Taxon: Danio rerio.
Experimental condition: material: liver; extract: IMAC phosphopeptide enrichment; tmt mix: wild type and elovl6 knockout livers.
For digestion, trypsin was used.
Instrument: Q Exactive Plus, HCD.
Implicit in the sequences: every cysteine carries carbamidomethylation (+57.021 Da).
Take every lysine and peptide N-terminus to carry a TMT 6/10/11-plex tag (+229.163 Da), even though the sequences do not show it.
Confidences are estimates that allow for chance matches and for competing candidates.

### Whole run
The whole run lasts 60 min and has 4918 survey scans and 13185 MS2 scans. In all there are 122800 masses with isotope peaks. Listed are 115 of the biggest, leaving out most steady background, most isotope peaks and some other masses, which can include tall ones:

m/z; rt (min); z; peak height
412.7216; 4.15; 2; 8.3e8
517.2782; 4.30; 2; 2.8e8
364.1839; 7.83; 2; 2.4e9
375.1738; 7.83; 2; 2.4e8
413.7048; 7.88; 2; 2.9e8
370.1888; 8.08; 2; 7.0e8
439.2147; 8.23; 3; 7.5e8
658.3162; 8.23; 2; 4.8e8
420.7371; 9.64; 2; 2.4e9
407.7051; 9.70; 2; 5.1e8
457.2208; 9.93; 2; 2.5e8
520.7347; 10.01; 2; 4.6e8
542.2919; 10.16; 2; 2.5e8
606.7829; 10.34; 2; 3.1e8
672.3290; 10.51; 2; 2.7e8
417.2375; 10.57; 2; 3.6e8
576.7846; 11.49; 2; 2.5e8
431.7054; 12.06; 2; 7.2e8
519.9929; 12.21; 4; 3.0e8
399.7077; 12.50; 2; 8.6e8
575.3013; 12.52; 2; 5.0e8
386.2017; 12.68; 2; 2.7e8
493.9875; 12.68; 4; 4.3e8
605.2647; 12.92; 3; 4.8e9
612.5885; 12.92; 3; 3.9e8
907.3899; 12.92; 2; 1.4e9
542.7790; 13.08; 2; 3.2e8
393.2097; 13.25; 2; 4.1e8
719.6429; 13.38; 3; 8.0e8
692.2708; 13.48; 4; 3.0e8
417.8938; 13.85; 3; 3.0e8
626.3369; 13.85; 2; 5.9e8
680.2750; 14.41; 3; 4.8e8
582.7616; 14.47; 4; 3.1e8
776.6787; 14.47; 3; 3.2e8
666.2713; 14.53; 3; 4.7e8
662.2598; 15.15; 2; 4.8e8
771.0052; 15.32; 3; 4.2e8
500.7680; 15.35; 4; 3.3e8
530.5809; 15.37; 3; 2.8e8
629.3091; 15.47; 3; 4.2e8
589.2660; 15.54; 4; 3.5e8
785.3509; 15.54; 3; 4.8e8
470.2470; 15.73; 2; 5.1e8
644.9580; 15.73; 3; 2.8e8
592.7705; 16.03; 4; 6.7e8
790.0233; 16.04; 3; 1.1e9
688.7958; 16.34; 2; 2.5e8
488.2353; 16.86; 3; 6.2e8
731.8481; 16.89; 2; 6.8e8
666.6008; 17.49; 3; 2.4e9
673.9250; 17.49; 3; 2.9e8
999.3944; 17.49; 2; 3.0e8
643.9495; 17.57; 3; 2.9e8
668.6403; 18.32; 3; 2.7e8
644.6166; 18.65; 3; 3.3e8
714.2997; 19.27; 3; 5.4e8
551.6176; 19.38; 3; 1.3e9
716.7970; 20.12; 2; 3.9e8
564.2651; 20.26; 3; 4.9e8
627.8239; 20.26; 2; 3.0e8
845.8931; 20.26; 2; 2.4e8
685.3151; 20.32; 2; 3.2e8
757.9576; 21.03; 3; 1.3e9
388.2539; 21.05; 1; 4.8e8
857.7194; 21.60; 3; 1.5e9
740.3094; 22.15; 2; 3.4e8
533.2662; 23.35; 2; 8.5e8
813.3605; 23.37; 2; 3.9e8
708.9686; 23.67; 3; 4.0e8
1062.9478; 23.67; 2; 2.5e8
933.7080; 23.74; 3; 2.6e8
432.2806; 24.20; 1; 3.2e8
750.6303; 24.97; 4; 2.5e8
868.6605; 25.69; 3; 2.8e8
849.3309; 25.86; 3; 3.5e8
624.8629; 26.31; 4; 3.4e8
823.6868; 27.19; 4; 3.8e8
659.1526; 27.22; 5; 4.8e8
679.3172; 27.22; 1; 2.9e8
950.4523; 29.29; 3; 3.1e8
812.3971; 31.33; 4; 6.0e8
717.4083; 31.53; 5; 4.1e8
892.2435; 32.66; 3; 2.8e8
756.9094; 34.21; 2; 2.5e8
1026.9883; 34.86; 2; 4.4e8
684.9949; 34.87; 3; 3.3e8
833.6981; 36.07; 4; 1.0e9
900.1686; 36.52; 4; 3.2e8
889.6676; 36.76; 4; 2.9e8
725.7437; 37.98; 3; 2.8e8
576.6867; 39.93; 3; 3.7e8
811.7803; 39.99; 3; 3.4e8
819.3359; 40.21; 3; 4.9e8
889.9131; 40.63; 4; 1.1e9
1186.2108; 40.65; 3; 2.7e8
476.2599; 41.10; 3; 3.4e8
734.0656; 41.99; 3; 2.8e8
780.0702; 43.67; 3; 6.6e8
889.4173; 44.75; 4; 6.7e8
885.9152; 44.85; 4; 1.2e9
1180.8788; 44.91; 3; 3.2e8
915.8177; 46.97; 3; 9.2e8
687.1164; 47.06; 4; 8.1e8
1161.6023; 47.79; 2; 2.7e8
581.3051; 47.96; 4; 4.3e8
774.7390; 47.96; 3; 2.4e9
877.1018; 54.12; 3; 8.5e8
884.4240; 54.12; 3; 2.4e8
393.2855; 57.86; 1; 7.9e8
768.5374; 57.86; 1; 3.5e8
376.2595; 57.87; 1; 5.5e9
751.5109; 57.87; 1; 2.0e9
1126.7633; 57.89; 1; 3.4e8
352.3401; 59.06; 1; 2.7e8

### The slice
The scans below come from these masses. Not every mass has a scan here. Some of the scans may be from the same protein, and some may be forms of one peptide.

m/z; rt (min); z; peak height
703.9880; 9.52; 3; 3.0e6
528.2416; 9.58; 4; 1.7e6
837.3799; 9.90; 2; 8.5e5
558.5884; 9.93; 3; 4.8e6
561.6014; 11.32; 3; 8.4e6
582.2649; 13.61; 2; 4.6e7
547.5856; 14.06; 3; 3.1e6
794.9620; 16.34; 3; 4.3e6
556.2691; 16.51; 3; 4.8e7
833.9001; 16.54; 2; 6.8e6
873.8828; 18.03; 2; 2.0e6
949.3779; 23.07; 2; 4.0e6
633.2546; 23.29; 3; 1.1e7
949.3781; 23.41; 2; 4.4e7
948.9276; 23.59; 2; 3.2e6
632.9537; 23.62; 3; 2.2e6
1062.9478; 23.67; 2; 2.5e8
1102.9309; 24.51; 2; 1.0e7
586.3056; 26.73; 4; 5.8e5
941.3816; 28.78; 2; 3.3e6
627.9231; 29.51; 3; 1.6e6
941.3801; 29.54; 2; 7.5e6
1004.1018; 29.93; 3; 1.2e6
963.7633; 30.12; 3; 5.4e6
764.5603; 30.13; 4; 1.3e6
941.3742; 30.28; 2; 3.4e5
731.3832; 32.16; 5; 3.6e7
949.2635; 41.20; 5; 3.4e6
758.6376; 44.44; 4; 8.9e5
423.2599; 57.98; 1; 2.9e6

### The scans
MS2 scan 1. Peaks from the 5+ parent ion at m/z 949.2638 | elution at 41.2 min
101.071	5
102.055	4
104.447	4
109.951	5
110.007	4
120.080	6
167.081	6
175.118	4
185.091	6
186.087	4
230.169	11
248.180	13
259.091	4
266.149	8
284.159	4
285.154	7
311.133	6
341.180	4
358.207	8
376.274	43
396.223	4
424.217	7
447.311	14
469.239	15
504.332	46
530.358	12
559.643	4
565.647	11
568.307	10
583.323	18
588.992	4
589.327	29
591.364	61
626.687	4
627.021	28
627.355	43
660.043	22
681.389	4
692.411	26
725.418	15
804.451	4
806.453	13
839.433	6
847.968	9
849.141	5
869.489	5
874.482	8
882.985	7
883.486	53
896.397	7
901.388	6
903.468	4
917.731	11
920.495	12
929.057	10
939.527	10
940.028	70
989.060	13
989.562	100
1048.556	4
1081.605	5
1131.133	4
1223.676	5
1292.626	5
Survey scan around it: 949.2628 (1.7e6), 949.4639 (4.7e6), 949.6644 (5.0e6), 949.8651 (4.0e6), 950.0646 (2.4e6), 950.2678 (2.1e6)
ID: KKDGMSDSASAIVPSVGQVLT(ph)DS(ph)EAEDEQNNTSGAK [fairly high, 95%]
Protein: Uncharacterized protein rab11fip1b isoform X1 (rab11fip1b, A0A8M2BBC4)
Marked peaks:
989.562: b13(2+)
940.028: b12(2+)
591.364: y4
883.486: b11(2+)
504.332: y3
376.274: y1
627.355: b12(3+) isotope
589.327: b11(3+)
627.021: b12(3+)
692.411: y5
660.043: b13(3+)
725.418: b7(2+)
469.239: int. PSVGQ
447.311: y2
806.453: y6
530.358: b3(2+)
920.495: y7
230.169: whole tag
565.647: b10(3+)
568.307: int. PSVGQV
847.968: b10(2+)
266.149: int. VPS-18
874.482: b11-18(2+)
285.154: int. VGQ
167.081: int. PS-18
185.091: int. PS
1292.626: y10
1223.676: b18(2+)
849.141: b19(3+)
101.071: Imm-Q
1081.605: b15(2+)
1048.556: y8
186.087: int. GQ
284.159: int. VPS
903.468: y7-17
341.180: int. PSVG
804.451: b9(2+)
102.055: Imm-E
1131.133: b16(2+)

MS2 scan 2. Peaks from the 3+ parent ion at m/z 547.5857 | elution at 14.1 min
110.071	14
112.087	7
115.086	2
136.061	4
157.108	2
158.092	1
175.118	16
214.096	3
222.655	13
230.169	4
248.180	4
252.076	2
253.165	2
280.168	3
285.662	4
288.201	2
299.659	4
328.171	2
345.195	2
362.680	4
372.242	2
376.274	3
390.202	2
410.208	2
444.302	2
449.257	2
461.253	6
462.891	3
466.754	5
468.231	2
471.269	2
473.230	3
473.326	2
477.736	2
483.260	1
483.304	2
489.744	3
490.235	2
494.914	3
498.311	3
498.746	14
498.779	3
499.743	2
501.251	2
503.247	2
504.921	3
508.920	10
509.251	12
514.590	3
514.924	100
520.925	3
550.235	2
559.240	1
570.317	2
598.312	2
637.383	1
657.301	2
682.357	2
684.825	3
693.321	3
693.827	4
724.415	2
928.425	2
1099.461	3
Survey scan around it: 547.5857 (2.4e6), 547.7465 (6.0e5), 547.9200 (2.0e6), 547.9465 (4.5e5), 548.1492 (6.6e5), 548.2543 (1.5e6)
ID: SSGHGS(ph)MEDLRR [high, 99%]
Protein: Uncharacterized protein rab11fip1b isoform X1 (rab11fip1b, A0A8M2BBC4)
Marked peaks:
514.924: precursor-98(3+)
175.118: y1
110.071: Imm-H
222.655: y3(2+)
112.087: Imm-R-17
461.253: b3
299.659: b4(2+)
362.680: b6-98(2+)
230.169: whole tag
684.825: b11-98(2+)
1099.461: b9-98
280.168: y4(2+)
473.230: y8-98(2+)
328.171: b5(2+)
410.208: y6(2+)
550.235: b9-98(2+)
598.312: b4
157.108: y1-18
444.302: y3
570.317: a4
158.092: y1-17

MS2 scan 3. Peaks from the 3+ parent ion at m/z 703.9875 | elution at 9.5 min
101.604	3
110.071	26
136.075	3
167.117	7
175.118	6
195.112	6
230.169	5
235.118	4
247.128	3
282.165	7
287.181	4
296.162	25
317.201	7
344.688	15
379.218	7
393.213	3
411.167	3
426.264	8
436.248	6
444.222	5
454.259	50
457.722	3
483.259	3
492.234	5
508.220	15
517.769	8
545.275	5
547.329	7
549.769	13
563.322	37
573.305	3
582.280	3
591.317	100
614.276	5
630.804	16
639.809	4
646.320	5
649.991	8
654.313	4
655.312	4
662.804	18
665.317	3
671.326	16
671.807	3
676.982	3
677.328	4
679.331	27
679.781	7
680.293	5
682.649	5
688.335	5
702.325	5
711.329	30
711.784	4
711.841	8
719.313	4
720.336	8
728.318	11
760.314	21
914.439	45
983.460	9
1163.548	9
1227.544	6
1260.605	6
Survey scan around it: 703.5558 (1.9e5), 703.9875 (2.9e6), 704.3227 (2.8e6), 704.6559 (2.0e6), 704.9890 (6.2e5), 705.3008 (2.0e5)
ID: SHHPPPM(ox)S(ph)PGNTGQANR [high, 99%]
Protein: AT-rich interactive domain-containing protein 1A (arid1ab, A0A8M9PSC1)
Marked peaks:
591.317: b3
454.259: b2
914.439: y9
563.322: a3
711.329: y14-98(2+)
110.071: Imm-H
296.162: b3(2+)
760.314: y14(2+)
662.804: y13-98(2+)
671.326: precursor-98(3+)
344.688: b4(2+)
549.769: b8-98(2+)
728.318: y14-64(2+)
983.460: y10-98
426.264: a2
317.201: b1
167.117: int. PP-28
1227.544: y12-98
175.118: y1
195.112: int. PP
436.248: b2-18
492.234: y10-98(2+)
614.276: y12-98(2+)
230.169: whole tag
545.275: y5
646.320: y6
682.649: precursor-64(3+)
235.118: int. HP
573.305: b3-18
457.722: y9(2+)
393.213: b5(2+)

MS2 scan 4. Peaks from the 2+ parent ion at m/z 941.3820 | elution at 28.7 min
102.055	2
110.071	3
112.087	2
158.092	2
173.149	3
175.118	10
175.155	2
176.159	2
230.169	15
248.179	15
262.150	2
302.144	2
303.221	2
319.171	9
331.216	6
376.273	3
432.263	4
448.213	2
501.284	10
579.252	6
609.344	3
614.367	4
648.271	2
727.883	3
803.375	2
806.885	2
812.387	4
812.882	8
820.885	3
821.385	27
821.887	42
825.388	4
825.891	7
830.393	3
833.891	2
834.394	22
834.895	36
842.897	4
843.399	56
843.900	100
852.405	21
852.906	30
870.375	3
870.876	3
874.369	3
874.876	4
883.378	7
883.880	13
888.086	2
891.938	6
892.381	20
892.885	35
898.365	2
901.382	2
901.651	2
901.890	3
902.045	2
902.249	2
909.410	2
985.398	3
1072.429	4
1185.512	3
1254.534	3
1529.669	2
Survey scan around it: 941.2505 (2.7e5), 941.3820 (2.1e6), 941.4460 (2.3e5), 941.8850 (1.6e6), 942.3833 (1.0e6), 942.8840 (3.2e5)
ID: TTS(ph)LSSSYS(ph)MEGSR [medium, 65%] / TTS(ph)LSSS(ph)YSMEGSR [very low, 15%] / none of these [very low, 20%]
Protein: Protein NDRG2 (ndrg2, Q5PR98), if the peptide is right
Marked peaks, assuming the first:
892.885: precursor-98(2+) isotope
892.381: precursor-98(2+)
230.169: whole tag
501.284: b3-98
175.118: y1
319.171: y3
331.216: b1
579.252: y5
614.367: b4-98
432.263: b2
1072.429: y10-98
1185.512: y11-98
985.398: y9-98
262.150: y2
648.271: y6-98
448.213: y4
303.221: a1
112.087: Imm-R-17
302.144: y3-17
158.092: y1-17
898.365: y8-98
102.055: Imm-E

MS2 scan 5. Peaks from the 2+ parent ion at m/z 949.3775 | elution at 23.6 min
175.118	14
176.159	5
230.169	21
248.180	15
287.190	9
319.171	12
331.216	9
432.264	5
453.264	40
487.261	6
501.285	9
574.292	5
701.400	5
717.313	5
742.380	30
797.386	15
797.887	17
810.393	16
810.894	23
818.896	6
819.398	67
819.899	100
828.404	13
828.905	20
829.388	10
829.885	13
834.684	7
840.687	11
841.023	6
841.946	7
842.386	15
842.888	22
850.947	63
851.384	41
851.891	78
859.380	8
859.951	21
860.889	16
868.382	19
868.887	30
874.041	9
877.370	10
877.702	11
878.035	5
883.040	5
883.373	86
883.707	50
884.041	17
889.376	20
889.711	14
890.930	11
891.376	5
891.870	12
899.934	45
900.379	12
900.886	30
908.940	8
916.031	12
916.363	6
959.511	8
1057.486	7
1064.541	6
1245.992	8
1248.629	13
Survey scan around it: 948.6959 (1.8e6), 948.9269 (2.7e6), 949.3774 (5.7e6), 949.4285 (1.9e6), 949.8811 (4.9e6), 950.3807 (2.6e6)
ID: TTS(ph)LSS(ph)SYSM(ox)EGSR [very low, 25%] / TTS(ph)LSSS(ph)YSM(ox)EGSR [very low, 15%] / TTS(ph)LSSSYS(ph)M(ox)EGSR [very low, 10%] / TTSLS(ph)S(ph)SYSM(ox)EGSR [very low, 10%] / none of these [low, 40%]
Protein: Protein NDRG2 (ndrg2, Q5PR98), if the peptide is right
Marked peaks, assuming the first:
230.169: whole tag
868.382: y8-64
175.118: y1
319.171: y3
900.379: precursor-98(2+)
331.216: b1
501.285: b3-98
701.400: b5-98
432.264: b2

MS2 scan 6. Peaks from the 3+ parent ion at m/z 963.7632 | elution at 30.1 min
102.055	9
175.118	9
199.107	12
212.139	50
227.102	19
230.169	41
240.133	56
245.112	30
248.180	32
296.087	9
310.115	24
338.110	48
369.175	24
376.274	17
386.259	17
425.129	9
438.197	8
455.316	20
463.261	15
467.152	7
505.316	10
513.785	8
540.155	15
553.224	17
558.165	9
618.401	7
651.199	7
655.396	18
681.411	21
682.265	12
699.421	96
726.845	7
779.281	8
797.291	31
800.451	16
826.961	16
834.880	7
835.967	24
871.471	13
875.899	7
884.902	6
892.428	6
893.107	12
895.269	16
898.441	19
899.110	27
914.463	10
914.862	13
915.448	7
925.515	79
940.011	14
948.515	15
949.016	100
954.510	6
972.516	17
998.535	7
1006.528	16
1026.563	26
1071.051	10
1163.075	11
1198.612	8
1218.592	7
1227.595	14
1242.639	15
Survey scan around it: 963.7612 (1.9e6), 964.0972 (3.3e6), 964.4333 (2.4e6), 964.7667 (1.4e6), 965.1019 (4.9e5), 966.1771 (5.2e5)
ID: not identified

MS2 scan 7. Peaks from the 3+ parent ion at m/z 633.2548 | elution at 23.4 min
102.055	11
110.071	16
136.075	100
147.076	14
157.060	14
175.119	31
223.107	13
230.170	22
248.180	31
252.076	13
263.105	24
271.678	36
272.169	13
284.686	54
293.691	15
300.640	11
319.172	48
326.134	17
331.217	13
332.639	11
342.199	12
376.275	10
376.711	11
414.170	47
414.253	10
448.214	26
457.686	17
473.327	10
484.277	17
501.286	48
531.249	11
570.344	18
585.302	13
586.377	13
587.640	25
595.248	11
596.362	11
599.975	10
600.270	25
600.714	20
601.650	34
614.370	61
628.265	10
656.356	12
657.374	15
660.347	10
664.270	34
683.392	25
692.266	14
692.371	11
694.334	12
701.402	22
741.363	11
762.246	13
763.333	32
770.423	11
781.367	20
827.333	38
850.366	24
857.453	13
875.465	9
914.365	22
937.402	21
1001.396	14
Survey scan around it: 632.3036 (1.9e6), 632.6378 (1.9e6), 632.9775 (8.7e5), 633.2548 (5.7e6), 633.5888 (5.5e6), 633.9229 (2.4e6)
ID: TT(ph)SLSSSYS(ph)M(ox)EGSR [low, 55%] / TTS(ph)LSSSYS(ph)M(ox)EGSR [low, 40%]
Protein: Protein NDRG2 (ndrg2, Q5PR98)
Marked peaks, assuming the first:
136.075: Imm-Y
614.370: b4-98
501.286: b3-98
319.172: y3
414.170: y7-98(2+)
827.333: y7-98
664.270: y6-98
175.119: y1
448.214: y4
230.170: whole tag
914.365: y8-98
701.402: b5-98
781.367: b5-18
457.686: y8-98(2+)
1001.396: y9-98
762.246: y6
331.217: b1
694.334: b4-18
595.248: y5
332.639: y6-98(2+)
102.055: Imm-E
531.249: y5-64
414.253: b2-98
875.465: b7-98

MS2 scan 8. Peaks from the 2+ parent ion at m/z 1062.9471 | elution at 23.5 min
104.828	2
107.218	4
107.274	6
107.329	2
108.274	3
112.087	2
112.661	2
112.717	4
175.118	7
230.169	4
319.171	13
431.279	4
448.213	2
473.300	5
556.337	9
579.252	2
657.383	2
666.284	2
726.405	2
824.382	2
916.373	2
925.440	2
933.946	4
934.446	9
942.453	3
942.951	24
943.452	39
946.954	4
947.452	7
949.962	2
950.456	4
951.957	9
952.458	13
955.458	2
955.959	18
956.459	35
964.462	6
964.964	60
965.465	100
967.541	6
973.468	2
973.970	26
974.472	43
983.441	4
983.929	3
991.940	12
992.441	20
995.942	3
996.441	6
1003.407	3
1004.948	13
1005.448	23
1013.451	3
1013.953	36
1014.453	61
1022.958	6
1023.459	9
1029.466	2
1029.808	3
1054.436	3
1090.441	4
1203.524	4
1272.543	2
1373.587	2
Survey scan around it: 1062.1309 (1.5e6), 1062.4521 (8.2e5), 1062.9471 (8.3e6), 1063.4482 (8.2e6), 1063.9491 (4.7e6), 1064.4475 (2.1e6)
ID: SRT(ph)TS(ph)LSSSYSMEGSR [low, 60%] / S(ph)RTTS(ph)LSSSYSMEGSR [very low, 25%] / none of these [very low, 15%]
Protein: Protein NDRG2 (ndrg2, Q5PR98)
Marked peaks, assuming the first:
1014.453: precursor-98(2+) isotope
1013.953: precursor-98(2+)
319.171: y3
556.337: b3-98
175.118: y1
473.300: b2
230.169: whole tag
1090.441: y10
1203.524: y11
1054.436: precursor-17(2+)
1003.407: y9
666.284: y6
1272.543: y12-98
448.213: y4
112.087: Imm-R-17
824.382: b5-98
916.373: y8
657.383: b4-98
1373.587: y13-98
579.252: y5

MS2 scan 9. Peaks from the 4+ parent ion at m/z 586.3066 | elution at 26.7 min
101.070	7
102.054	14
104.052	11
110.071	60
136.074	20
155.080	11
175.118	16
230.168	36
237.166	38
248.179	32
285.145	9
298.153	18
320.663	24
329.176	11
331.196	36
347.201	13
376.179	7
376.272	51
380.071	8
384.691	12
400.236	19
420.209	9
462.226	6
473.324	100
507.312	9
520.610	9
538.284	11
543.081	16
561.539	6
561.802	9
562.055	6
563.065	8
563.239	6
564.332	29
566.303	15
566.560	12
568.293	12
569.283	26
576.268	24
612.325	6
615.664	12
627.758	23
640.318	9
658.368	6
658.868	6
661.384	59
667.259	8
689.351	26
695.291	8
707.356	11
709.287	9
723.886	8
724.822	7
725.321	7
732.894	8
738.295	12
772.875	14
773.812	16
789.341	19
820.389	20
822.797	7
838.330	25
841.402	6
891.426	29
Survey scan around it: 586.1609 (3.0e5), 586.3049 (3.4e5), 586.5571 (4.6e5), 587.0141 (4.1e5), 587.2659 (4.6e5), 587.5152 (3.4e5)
ID: TS(ph)PNKSPYMHPGMK [medium, 70%] / T(ph)SPNKSPYMHPGMK [very low, 15%] / TSPNKS(ph)PYMHPGMK [very low, 10%]
Protein: AT-rich interactive domain-containing protein 1A (arid1ab, A0A8M9PSC1)
Marked peaks, assuming the first:
110.071: Imm-H
661.384: y4
376.272: y1
331.196: y4(2+)
230.168: whole tag
564.332: y3
136.074: Imm-Y
400.236: b2-98
772.875: b9(2+)
615.664: y12(3+)
568.293: b6-18(2+)
104.052: Imm-M
707.356: b8(2+)
507.312: y2
561.802: precursor-98(4+)
723.886: b9-98(2+)
658.868: b8-98(2+) isotope
841.402: b10(2+)
562.055: precursor-98(4+) isotope
658.368: b8-98(2+)

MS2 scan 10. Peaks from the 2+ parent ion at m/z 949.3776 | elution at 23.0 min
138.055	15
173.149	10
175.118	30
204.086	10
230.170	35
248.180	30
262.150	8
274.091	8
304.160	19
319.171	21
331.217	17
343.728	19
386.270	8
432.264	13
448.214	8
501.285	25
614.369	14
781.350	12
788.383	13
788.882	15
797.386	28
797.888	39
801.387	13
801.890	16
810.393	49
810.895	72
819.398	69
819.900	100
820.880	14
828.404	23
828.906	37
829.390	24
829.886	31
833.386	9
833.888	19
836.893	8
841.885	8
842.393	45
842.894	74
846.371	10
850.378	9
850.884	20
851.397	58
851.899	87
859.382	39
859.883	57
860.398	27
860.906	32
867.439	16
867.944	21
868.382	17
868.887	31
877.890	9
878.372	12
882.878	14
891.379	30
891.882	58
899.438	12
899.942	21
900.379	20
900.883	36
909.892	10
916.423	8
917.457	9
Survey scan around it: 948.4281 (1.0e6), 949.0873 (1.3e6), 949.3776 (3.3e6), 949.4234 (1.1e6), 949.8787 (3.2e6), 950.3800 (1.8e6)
ID: TTS(ph)LS(ph)SSYSM(ox)EGSR [very low, 25%] / TTS(ph)LSS(ph)SYSM(ox)EGSR [very low, 25%] / TTS(ph)LSSS(ph)YSM(ox)EGSR [very low, 15%] / TTS(ph)LSSSYS(ph)M(ox)EGSR [very low, 10%] / none of these [very low, 25%]
Protein: Protein NDRG2 (ndrg2, Q5PR98), if the peptide is right
Marked peaks, assuming the first:
900.883: precursor-98(2+) isotope
230.170: whole tag
175.118: y1
501.285: b3-98
319.171: y3
900.379: precursor-98(2+)
868.382: y8-64
331.217: b1
614.369: b4-98
432.264: b2
781.350: y7-64
448.214: y4
262.150: y2

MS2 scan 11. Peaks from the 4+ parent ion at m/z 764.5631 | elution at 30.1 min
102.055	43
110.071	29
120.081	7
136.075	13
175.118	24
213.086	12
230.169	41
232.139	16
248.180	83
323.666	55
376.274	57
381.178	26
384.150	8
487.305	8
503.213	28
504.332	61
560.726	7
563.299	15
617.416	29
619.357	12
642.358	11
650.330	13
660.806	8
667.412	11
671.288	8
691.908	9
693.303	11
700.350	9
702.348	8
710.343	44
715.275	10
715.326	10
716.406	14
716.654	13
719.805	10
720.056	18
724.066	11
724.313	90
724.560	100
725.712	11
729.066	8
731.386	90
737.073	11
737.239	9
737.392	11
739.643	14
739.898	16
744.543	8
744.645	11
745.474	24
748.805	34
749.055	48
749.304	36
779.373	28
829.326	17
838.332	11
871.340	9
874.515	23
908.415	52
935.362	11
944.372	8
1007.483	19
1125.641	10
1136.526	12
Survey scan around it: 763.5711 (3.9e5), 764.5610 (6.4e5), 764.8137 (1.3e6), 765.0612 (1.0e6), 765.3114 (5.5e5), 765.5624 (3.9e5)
ID: no peptide assigned

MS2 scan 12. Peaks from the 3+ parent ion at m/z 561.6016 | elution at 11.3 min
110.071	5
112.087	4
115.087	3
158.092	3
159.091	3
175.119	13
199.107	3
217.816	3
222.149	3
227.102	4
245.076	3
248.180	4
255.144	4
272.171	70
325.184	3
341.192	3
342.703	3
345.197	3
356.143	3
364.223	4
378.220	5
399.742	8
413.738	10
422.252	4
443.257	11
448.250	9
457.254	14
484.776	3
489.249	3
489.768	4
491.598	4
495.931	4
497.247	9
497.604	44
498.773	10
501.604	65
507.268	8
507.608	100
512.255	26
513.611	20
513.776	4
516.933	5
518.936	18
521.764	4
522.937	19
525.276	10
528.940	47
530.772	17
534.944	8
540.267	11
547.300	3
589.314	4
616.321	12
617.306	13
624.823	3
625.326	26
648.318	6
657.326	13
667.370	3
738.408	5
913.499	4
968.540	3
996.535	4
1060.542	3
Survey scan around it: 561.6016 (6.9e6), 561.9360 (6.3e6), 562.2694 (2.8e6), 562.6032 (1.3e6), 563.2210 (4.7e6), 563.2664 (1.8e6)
ID: RGPSGAASM(ox)PSS(ph)PR [high, 98%]
Protein: Pleckstrin homology-like domain family B member 2 isoform X1 (phldb2a, A0AC58GN56)
Marked peaks:
272.171: y2
528.940: precursor-98(3+)
530.772: b9(2+)
457.254: b8(2+)
175.119: y1
657.326: b12-98(2+)
540.267: precursor-64(3+)
525.276: y5-98
413.738: b7(2+)
448.250: b8-18(2+)
378.220: b6(2+)
738.408: b6-17
255.144: y2-17
521.764: b9-18(2+)
996.535: b9-64
913.499: b8
112.087: Imm-R-17
158.092: y1-17
667.370: b5-17
222.149: b2(2+)
342.703: b5(2+)
341.192: y3-98
1060.542: b9

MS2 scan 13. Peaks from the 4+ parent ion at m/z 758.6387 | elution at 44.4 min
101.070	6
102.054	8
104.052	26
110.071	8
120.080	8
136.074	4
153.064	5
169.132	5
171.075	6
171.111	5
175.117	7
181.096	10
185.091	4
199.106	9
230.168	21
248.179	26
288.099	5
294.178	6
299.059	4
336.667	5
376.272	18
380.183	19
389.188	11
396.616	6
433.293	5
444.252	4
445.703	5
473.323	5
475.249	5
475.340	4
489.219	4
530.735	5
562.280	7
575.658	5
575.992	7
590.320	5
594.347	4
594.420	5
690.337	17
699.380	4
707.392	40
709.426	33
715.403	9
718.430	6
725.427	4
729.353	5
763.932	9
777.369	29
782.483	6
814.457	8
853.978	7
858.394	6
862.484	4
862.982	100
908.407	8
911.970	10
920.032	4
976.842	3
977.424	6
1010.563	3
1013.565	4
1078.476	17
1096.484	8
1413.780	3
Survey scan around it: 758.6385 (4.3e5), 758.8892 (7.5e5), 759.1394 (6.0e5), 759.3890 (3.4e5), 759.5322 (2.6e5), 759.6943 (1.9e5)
ID: NMSQSMSTLPTLPEKDSAIS(ph)LSR [low, 45%] / NMSQSMSTLPTLPEKDSAISLS(ph)R [low, 40%] / NMSQSMSTLPTLPEKDS(ph)AISLSR [very low, 10%]
Protein: Uncharacterized protein rab11fip1b isoform X1 (rab11fip1b, A0A8M2BBC4)
Marked peaks, assuming the first:
862.982: y14-98(2+)
707.392: y11-98(2+)
777.369: b5
104.052: Imm-M
230.168: whole tag
1078.476: b8-18
690.337: b4
181.096: int. PT-18
911.970: y14(2+)
763.932: y12-98(2+)
199.106: int. PT
715.403: y7-98
814.457: y13-98(2+)
102.054: Imm-E
908.407: b6
1096.484: b8
562.280: b3
175.117: y1
101.070: Imm-Q
977.424: b7-18
475.249: b2
171.111: int. PT-28
1013.565: y17-98(2+)
594.347: y9-98(2+)
444.252: y4-98
699.380: int. PEKD
1413.780: y11-98

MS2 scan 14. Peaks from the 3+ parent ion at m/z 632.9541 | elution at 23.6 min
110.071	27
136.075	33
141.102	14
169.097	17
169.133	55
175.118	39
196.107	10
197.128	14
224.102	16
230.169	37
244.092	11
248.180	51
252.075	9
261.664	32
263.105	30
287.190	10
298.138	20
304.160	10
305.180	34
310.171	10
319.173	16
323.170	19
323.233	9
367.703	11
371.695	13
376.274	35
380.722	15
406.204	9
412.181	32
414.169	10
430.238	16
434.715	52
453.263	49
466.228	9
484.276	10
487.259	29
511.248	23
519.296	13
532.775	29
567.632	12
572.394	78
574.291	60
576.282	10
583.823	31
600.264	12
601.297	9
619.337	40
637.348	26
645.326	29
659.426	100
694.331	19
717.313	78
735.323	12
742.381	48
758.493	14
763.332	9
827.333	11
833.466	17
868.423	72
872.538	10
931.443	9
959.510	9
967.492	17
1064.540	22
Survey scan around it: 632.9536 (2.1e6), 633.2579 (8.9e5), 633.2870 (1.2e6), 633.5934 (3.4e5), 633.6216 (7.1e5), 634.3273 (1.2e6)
ID: GPS(ph)PSPVGS(ph)PASGPASR [high, 99%]
Protein: AT-rich interactive domain-containing protein 1A (arid1ab, A0A8M9PSC1)
Marked peaks:
717.313: b5-18
868.423: y10-98
574.291: y6
169.133: int. PV-28
434.715: y10-98(2+)
453.263: b3-98
742.381: y8
175.118: y1
230.169: whole tag
532.775: y12-98(2+)
645.326: y7
487.259: y5
637.348: b5-98
1064.540: y12-98
323.170: y7(2+)
169.097: int. PA
967.492: y11-98
833.466: b7-98
430.238: y4
141.102: int. PA-28
197.128: int. PV
371.695: y8(2+)
735.323: b5
287.190: b1
406.204: y9-98(2+)
931.443: b7

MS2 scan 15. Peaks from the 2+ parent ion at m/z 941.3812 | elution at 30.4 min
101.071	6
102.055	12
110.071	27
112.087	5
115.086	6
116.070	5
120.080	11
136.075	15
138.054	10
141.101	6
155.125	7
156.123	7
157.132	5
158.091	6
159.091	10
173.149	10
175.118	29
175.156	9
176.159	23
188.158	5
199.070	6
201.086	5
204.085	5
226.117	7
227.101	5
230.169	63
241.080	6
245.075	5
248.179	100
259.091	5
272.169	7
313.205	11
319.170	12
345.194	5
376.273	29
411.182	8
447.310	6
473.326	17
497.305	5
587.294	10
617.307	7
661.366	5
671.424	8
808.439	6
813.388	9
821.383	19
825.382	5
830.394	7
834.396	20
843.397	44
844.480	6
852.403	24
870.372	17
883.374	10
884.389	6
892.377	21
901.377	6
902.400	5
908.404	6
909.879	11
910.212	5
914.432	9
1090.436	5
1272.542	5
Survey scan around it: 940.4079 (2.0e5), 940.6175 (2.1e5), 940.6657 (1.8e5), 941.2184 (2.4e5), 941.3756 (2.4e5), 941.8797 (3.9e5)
ID: T(ph)TS(ph)LSSSYSMEGSR [low, 50%] / T(ph)TSLS(ph)SSYSMEGSR [very low, 10%] / T(ph)T(ph)SLSSSYSMEGSR [very low, 10%] / T(ph)TSLSS(ph)SYSMEGSR [very low, 10%] / none of these [very low, 20%]
Protein: Protein NDRG2 (ndrg2, Q5PR98), if the peptide is right
Marked peaks, assuming the first:
230.169: whole tag
175.118: y1
892.377: precursor-98(2+)
136.075: Imm-Y
319.170: y3
102.055: Imm-E
411.182: b1
158.091: y1-17
1090.436: y10
1272.542: y12-98
112.087: Imm-R-17

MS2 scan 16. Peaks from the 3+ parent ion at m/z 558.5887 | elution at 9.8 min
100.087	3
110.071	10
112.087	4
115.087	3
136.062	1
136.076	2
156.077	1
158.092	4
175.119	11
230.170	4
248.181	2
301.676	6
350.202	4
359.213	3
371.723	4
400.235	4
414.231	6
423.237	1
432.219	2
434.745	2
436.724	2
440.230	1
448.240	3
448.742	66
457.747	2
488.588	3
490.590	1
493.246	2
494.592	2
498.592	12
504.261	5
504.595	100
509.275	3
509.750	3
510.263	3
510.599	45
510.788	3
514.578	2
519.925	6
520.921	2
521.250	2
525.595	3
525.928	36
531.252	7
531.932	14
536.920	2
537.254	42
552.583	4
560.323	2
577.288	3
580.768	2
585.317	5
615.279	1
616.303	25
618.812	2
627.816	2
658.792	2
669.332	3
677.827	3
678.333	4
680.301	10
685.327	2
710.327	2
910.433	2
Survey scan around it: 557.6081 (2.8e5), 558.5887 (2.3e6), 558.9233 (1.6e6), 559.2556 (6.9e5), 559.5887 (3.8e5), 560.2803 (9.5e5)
ID: ESRPQS(ph)PSSSM(ox)R [high, 98%]
Protein: Pleckstrin homology-like domain family B member 2 isoform X1 (phldb2a, A0AC58GN56)
Marked peaks:
448.742: b6-98(2+)
537.254: b7-18(2+)
525.928: precursor-98(3+)
616.303: y6-64
175.119: y1
680.301: y6
414.231: b5(2+)
301.676: b3(2+)
585.317: b3-17
552.583: precursor-18(3+)
112.087: Imm-R-17
158.092: y1-17
230.170: whole tag
350.202: b4(2+)
359.213: b1
627.816: b10-98(2+)
580.768: b8-18(2+)
432.219: y4-64

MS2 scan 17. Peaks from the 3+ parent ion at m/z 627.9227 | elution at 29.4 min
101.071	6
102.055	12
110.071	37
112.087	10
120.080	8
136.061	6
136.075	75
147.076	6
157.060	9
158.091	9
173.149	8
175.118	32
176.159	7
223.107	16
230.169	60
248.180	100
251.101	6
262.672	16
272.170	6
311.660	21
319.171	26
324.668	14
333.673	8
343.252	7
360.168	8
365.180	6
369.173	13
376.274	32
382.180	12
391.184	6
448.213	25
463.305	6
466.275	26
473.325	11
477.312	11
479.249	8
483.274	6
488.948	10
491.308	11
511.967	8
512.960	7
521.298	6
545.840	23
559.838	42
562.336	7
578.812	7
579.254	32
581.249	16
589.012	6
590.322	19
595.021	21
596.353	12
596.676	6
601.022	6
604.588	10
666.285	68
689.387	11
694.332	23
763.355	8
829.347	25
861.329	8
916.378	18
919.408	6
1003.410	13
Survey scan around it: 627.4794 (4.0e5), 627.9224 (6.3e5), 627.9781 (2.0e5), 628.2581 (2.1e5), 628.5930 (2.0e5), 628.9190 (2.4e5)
ID: TT(ph)S(ph)LSSSYSMEGSR [low, 50%] / T(ph)TS(ph)LSSSYSMEGSR [very low, 35%] / T(ph)T(ph)SLSSSYSMEGSR [very low, 15%]
Protein: Protein NDRG2 (ndrg2, Q5PR98)
Marked peaks, assuming the first:
136.075: Imm-Y
666.285: y6
230.169: whole tag
175.118: y1
579.254: y5
319.171: y3
448.213: y4
829.347: y7
694.332: b4-98
916.378: y8
581.249: b3-98
1003.410: y9
102.055: Imm-E
112.087: Imm-R-17
158.091: y1-17
861.329: b5-18

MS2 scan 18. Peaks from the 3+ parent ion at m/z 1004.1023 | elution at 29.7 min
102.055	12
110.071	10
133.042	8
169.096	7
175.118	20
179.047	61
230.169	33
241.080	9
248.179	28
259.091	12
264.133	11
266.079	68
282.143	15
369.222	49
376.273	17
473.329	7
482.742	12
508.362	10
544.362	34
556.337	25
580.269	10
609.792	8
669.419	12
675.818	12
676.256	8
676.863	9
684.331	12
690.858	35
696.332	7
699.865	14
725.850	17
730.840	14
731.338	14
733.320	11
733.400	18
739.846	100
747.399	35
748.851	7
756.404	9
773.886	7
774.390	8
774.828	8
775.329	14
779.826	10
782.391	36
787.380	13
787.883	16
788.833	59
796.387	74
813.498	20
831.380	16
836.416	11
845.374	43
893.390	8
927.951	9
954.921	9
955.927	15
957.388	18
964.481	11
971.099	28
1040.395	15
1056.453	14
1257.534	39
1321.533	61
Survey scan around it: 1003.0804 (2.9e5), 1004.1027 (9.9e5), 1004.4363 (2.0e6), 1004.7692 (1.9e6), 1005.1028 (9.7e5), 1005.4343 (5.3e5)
ID: S(ph)RTLS(ph)QGSQGGQLPPSPSNTM(ox)EVSC [low, 60%] / SRT(ph)LS(ph)QGSQGGQLPPSPSNTM(ox)EVSC [very low, 25%]
Protein: Protein NDRG2 (ndrg2, Q5PR98)
Marked peaks, assuming the first:
739.846: b12-98(2+)
796.387: b13-98(2+)
266.079: y2
1321.533: y12
179.047: y1
788.833: b12(2+)
845.374: b13(2+)
1257.534: y12-64
230.169: whole tag
556.337: b3-98
282.143: int. PPS
1040.395: y9
102.055: Imm-E
482.742: b6-98(2+)
669.419: b4-98
675.818: b11-98(2+)
836.416: b5-98
964.481: b6-98
264.133: int. PPS-18
580.269: int. PPSPSN
779.826: b12-18(2+)
676.256: int. PSNTM(ox)E
133.042: Imm-C(cam)

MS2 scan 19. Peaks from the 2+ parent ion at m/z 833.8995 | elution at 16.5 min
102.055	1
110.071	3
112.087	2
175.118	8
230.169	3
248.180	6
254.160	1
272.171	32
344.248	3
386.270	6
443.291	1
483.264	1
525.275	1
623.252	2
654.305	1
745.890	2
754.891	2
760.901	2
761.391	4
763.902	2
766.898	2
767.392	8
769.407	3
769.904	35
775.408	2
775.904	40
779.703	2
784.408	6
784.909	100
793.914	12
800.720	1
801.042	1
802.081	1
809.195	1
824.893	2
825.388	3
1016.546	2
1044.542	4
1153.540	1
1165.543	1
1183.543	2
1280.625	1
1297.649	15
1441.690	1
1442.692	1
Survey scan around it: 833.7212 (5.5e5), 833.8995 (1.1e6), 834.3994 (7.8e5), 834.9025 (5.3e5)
Compared with scan 12, the neutral mass is about 16.00 Da lighter. Shared peaks include scan 12's y1 and y2. Shifted by that mass: that scan's b9 to 1044.542.
ID: RGPSGAASMPSS(ph)PR [fairly high, 85%] / none of these [very low, 15%]
Protein: Pleckstrin homology-like domain family B member 2 isoform X1 (phldb2a, A0AC58GN56)
Marked peaks:
784.909: precursor-98(2+)
272.171: y2
1297.649: b12-98
175.118: y1
386.270: b1
1044.542: b9
230.169: whole tag
825.388: precursor-17(2+)
824.893: precursor-18(2+)
1016.546: a9
1183.543: y13-98
623.252: y5
112.087: Imm-R-17
254.160: y2-18
525.275: y5-98
443.291: b2

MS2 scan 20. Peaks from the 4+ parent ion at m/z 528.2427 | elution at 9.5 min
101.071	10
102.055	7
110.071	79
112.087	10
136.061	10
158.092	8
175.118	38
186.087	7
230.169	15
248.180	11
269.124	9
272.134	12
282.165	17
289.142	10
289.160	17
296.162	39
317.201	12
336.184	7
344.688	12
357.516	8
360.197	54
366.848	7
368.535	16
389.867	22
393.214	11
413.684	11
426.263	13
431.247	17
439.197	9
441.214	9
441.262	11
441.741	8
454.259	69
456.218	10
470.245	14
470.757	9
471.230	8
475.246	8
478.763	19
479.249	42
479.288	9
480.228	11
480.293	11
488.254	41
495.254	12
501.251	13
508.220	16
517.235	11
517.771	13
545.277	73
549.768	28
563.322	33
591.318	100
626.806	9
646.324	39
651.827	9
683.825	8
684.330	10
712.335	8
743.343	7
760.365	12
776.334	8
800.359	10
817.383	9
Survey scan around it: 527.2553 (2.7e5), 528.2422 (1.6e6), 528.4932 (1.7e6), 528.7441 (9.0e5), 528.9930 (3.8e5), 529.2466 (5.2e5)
Same neutral mass as scan 3, in a different charge state and at about the same time. The peaks in common include scan 3's b2, b3, b3(2+), b4(2+), b5(2+), y1, y5 and y6.
ID: SHHPPPM(ox)S(ph)PGNTGQANR [high, 99%]
Protein: AT-rich interactive domain-containing protein 1A (arid1ab, A0A8M9PSC1)
Marked peaks:
591.318: b3
110.071: Imm-H
545.277: y5
454.259: b2
360.197: y3
488.254: y4
296.162: b3(2+)
646.324: y6
175.118: y1
563.322: a3
549.768: b8-98(2+)
289.160: y2
230.169: whole tag
470.245: y4-18
426.263: a2
344.688: b4(2+)
272.134: y2-17
317.201: b1
760.365: y7
393.214: b5(2+)
800.359: y8-17
684.330: b11-98(2+) isotope
112.087: Imm-R-17
101.071: Imm-Q
269.124: int. PGN
439.197: int. PPPM(ox)
626.806: b10-98(2+)
817.383: y8
683.825: b11-98(2+)
471.230: y4-17
158.092: y1-17
441.741: b6(2+)
186.087: int. GQ
743.343: y7-17

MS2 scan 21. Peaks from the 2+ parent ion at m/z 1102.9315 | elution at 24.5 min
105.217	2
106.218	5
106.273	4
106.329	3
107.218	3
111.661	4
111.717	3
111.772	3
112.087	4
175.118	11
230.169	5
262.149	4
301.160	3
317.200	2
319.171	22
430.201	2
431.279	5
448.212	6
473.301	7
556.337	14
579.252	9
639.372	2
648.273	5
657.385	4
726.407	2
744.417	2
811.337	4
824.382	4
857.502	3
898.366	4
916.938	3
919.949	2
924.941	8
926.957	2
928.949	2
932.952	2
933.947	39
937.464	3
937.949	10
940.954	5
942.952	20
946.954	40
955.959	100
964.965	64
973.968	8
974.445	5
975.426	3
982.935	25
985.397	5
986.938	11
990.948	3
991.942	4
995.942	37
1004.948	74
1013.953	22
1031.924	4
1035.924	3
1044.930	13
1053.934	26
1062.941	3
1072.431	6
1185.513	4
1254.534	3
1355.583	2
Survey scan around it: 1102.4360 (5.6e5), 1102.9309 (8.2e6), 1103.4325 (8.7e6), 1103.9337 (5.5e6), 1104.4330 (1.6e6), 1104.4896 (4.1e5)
ID: SRT(ph)TS(ph)LSSSYS(ph)MEGSR [medium, 70%] / SRTT(ph)S(ph)LSSSYS(ph)MEGSR [very low, 20%] / none of these [very low, 10%]
Protein: Protein NDRG2 (ndrg2, Q5PR98)
Marked peaks, assuming the first:
1053.934: precursor-98(2+)
319.171: y3
556.337: b3-98
175.118: y1
579.252: y5
473.301: b2
1072.431: y10-98
448.212: y4
648.273: y6-98
985.397: y9-98
230.169: whole tag
824.382: b5-98
657.385: b4-98
898.366: y8-98
1185.513: y11-98
811.337: y7-98
262.149: y2
112.087: Imm-R-17
937.464: b6-98
301.160: y3-18
430.201: y4-18
317.200: b1

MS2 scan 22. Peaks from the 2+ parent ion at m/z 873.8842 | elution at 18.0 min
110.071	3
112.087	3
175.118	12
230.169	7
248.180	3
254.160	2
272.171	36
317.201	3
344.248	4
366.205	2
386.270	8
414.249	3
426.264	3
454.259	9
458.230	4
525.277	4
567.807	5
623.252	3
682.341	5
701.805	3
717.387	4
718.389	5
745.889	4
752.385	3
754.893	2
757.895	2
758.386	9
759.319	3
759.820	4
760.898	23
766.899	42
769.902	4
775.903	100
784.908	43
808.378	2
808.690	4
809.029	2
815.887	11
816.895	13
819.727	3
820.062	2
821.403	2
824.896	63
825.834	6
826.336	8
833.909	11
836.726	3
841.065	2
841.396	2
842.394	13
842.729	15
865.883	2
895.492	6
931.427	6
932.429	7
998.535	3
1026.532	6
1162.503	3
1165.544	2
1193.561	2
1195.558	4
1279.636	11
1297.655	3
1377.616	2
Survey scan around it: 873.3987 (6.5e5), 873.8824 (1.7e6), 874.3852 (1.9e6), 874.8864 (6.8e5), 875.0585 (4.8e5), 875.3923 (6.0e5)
ID: RGPSGAAS(ph)MPSS(ph)PR [low, 45%] / RGPS(ph)GAASMPSS(ph)PR [low, 40%] / none of these [very low, 15%]
Protein: Pleckstrin homology-like domain family B member 2 isoform X1 (phldb2a, A0AC58GN56)
Marked peaks, assuming the first:
824.896: precursor-98(2+)
272.171: y2
175.118: y1
386.270: b1
230.169: whole tag
1026.532: b9-98
895.492: b8-98
525.277: y5-98
426.264: b2-17
112.087: Imm-R-17
623.252: y5
1377.616: b12-98
254.160: y2-18

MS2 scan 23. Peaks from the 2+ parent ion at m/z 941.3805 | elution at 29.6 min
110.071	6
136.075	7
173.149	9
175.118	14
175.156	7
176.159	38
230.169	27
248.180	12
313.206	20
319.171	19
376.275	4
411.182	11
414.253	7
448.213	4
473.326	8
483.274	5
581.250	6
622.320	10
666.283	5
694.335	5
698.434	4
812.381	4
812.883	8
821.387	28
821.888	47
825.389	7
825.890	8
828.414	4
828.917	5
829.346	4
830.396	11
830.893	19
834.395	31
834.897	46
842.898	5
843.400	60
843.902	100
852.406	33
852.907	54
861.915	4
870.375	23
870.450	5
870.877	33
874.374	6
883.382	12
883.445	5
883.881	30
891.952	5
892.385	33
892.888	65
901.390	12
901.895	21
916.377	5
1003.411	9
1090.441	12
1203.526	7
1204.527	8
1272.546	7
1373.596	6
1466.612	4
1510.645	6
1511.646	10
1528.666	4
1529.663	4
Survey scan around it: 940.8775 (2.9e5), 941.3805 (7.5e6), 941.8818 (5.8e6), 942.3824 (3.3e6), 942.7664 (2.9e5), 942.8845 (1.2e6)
ID: T(ph)TS(ph)LSSSYSMEGSR [high, 99%]
Protein: Protein NDRG2 (ndrg2, Q5PR98)
Marked peaks:
892.888: precursor-98(2+) isotope
892.385: precursor-98(2+)
230.169: whole tag
319.171: y3
175.118: y1
1090.441: y10
411.182: b1
1003.411: y9
1204.527: y11 isotope
414.253: b2-98
136.075: Imm-Y
1272.546: y12-98
1203.526: y11
581.250: b3-98
1373.596: y13-98
666.283: y6
916.377: y8
694.335: b4-98
448.213: y4
829.346: y7

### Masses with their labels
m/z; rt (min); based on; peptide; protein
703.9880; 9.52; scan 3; SHHPPPM(ox)S(ph)PGNTGQANR; arid1ab
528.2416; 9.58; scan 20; SHHPPPM(ox)S(ph)PGNTGQANR; arid1ab
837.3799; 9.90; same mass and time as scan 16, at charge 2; ESRPQS(ph)PSSSM(ox)R; phldb2a
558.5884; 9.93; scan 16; ESRPQS(ph)PSSSM(ox)R; phldb2a
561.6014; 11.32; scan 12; RGPSGAASM(ox)PSS(ph)PR; phldb2a
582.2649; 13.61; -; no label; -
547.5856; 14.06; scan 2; SSGHGS(ph)MEDLRR; rab11fip1b
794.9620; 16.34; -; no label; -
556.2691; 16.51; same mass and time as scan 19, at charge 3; RGPSGAASMPSS(ph)PR; phldb2a
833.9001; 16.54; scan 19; RGPSGAASMPSS(ph)PR; phldb2a
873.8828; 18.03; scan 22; RGPSGAAS(ph)MPSS(ph)PR (site uncertain); phldb2a
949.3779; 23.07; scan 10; TTS(ph)LS(ph)SSYSM(ox)EGSR (only a guess); ndrg2, if the peptide is right
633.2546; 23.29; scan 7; TT(ph)SLSSSYS(ph)M(ox)EGSR (site uncertain); ndrg2
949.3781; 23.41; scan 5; TTS(ph)LSS(ph)SYSM(ox)EGSR (only a guess); ndrg2, if the peptide is right
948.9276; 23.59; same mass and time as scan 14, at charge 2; GPS(ph)PSPVGS(ph)PASGPASR; arid1ab
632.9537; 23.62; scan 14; GPS(ph)PSPVGS(ph)PASGPASR; arid1ab
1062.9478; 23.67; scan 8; SRT(ph)TS(ph)LSSSYSMEGSR (site uncertain); ndrg2
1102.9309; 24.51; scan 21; SRT(ph)TS(ph)LSSSYS(ph)MEGSR (site uncertain); ndrg2
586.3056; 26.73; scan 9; TS(ph)PNKSPYMHPGMK (site uncertain); arid1ab
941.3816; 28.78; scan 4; TTS(ph)LSSSYS(ph)MEGSR (uncertain); ndrg2, if the peptide is right
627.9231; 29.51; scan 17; TT(ph)S(ph)LSSSYSMEGSR (site uncertain); ndrg2
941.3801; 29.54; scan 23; T(ph)TS(ph)LSSSYSMEGSR; ndrg2
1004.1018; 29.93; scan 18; S(ph)RTLS(ph)QGSQGGQLPPSPSNTM(ox)EVSC (site uncertain); ndrg2
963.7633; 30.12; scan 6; no label; -
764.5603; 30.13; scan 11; no label; -
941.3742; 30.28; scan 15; T(ph)TS(ph)LSSSYSMEGSR (only a guess); ndrg2, if the peptide is right
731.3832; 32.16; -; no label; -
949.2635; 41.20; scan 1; KKDGMSDSASAIVPSVGQVLT(ph)DS(ph)EAEDEQNNTSGAK; rab11fip1b
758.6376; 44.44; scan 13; NMSQSMSTLPTLPEKDSAIS(ph)LSR (site uncertain); rab11fip1b
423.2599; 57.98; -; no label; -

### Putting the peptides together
- Scans 1, 2 and 13: 3 peptides of Uncharacterized protein rab11fip1b isoform X1 (rab11fip1b, A0A8M2BBC4). These scans cover residues 174-209, 227-249 and 318-329 of its 1253 residues.
- Scans 3, 9, 14 and 20: 3 peptides of AT-rich interactive domain-containing protein 1A (arid1ab, A0A8M9PSC1). These scans cover residues 281-297, 659-675 and 1517-1530 of its 2261 residues.
- Scans 7, 8, 17, 18, 21 and 23: 3 peptides of Protein NDRG2 (ndrg2, Q5PR98). These scans cover residues 326-341 and 344-368 of its 368 residues. Scans 4, 5, 10 and 15 may belong here too.
- Scans 12, 16, 19 and 22: 2 peptides of Pleckstrin homology-like domain family B member 2 isoform X1 (phldb2a, A0AC58GN56). These scans cover residues 298-311 and 551-562 of its 1212 residues.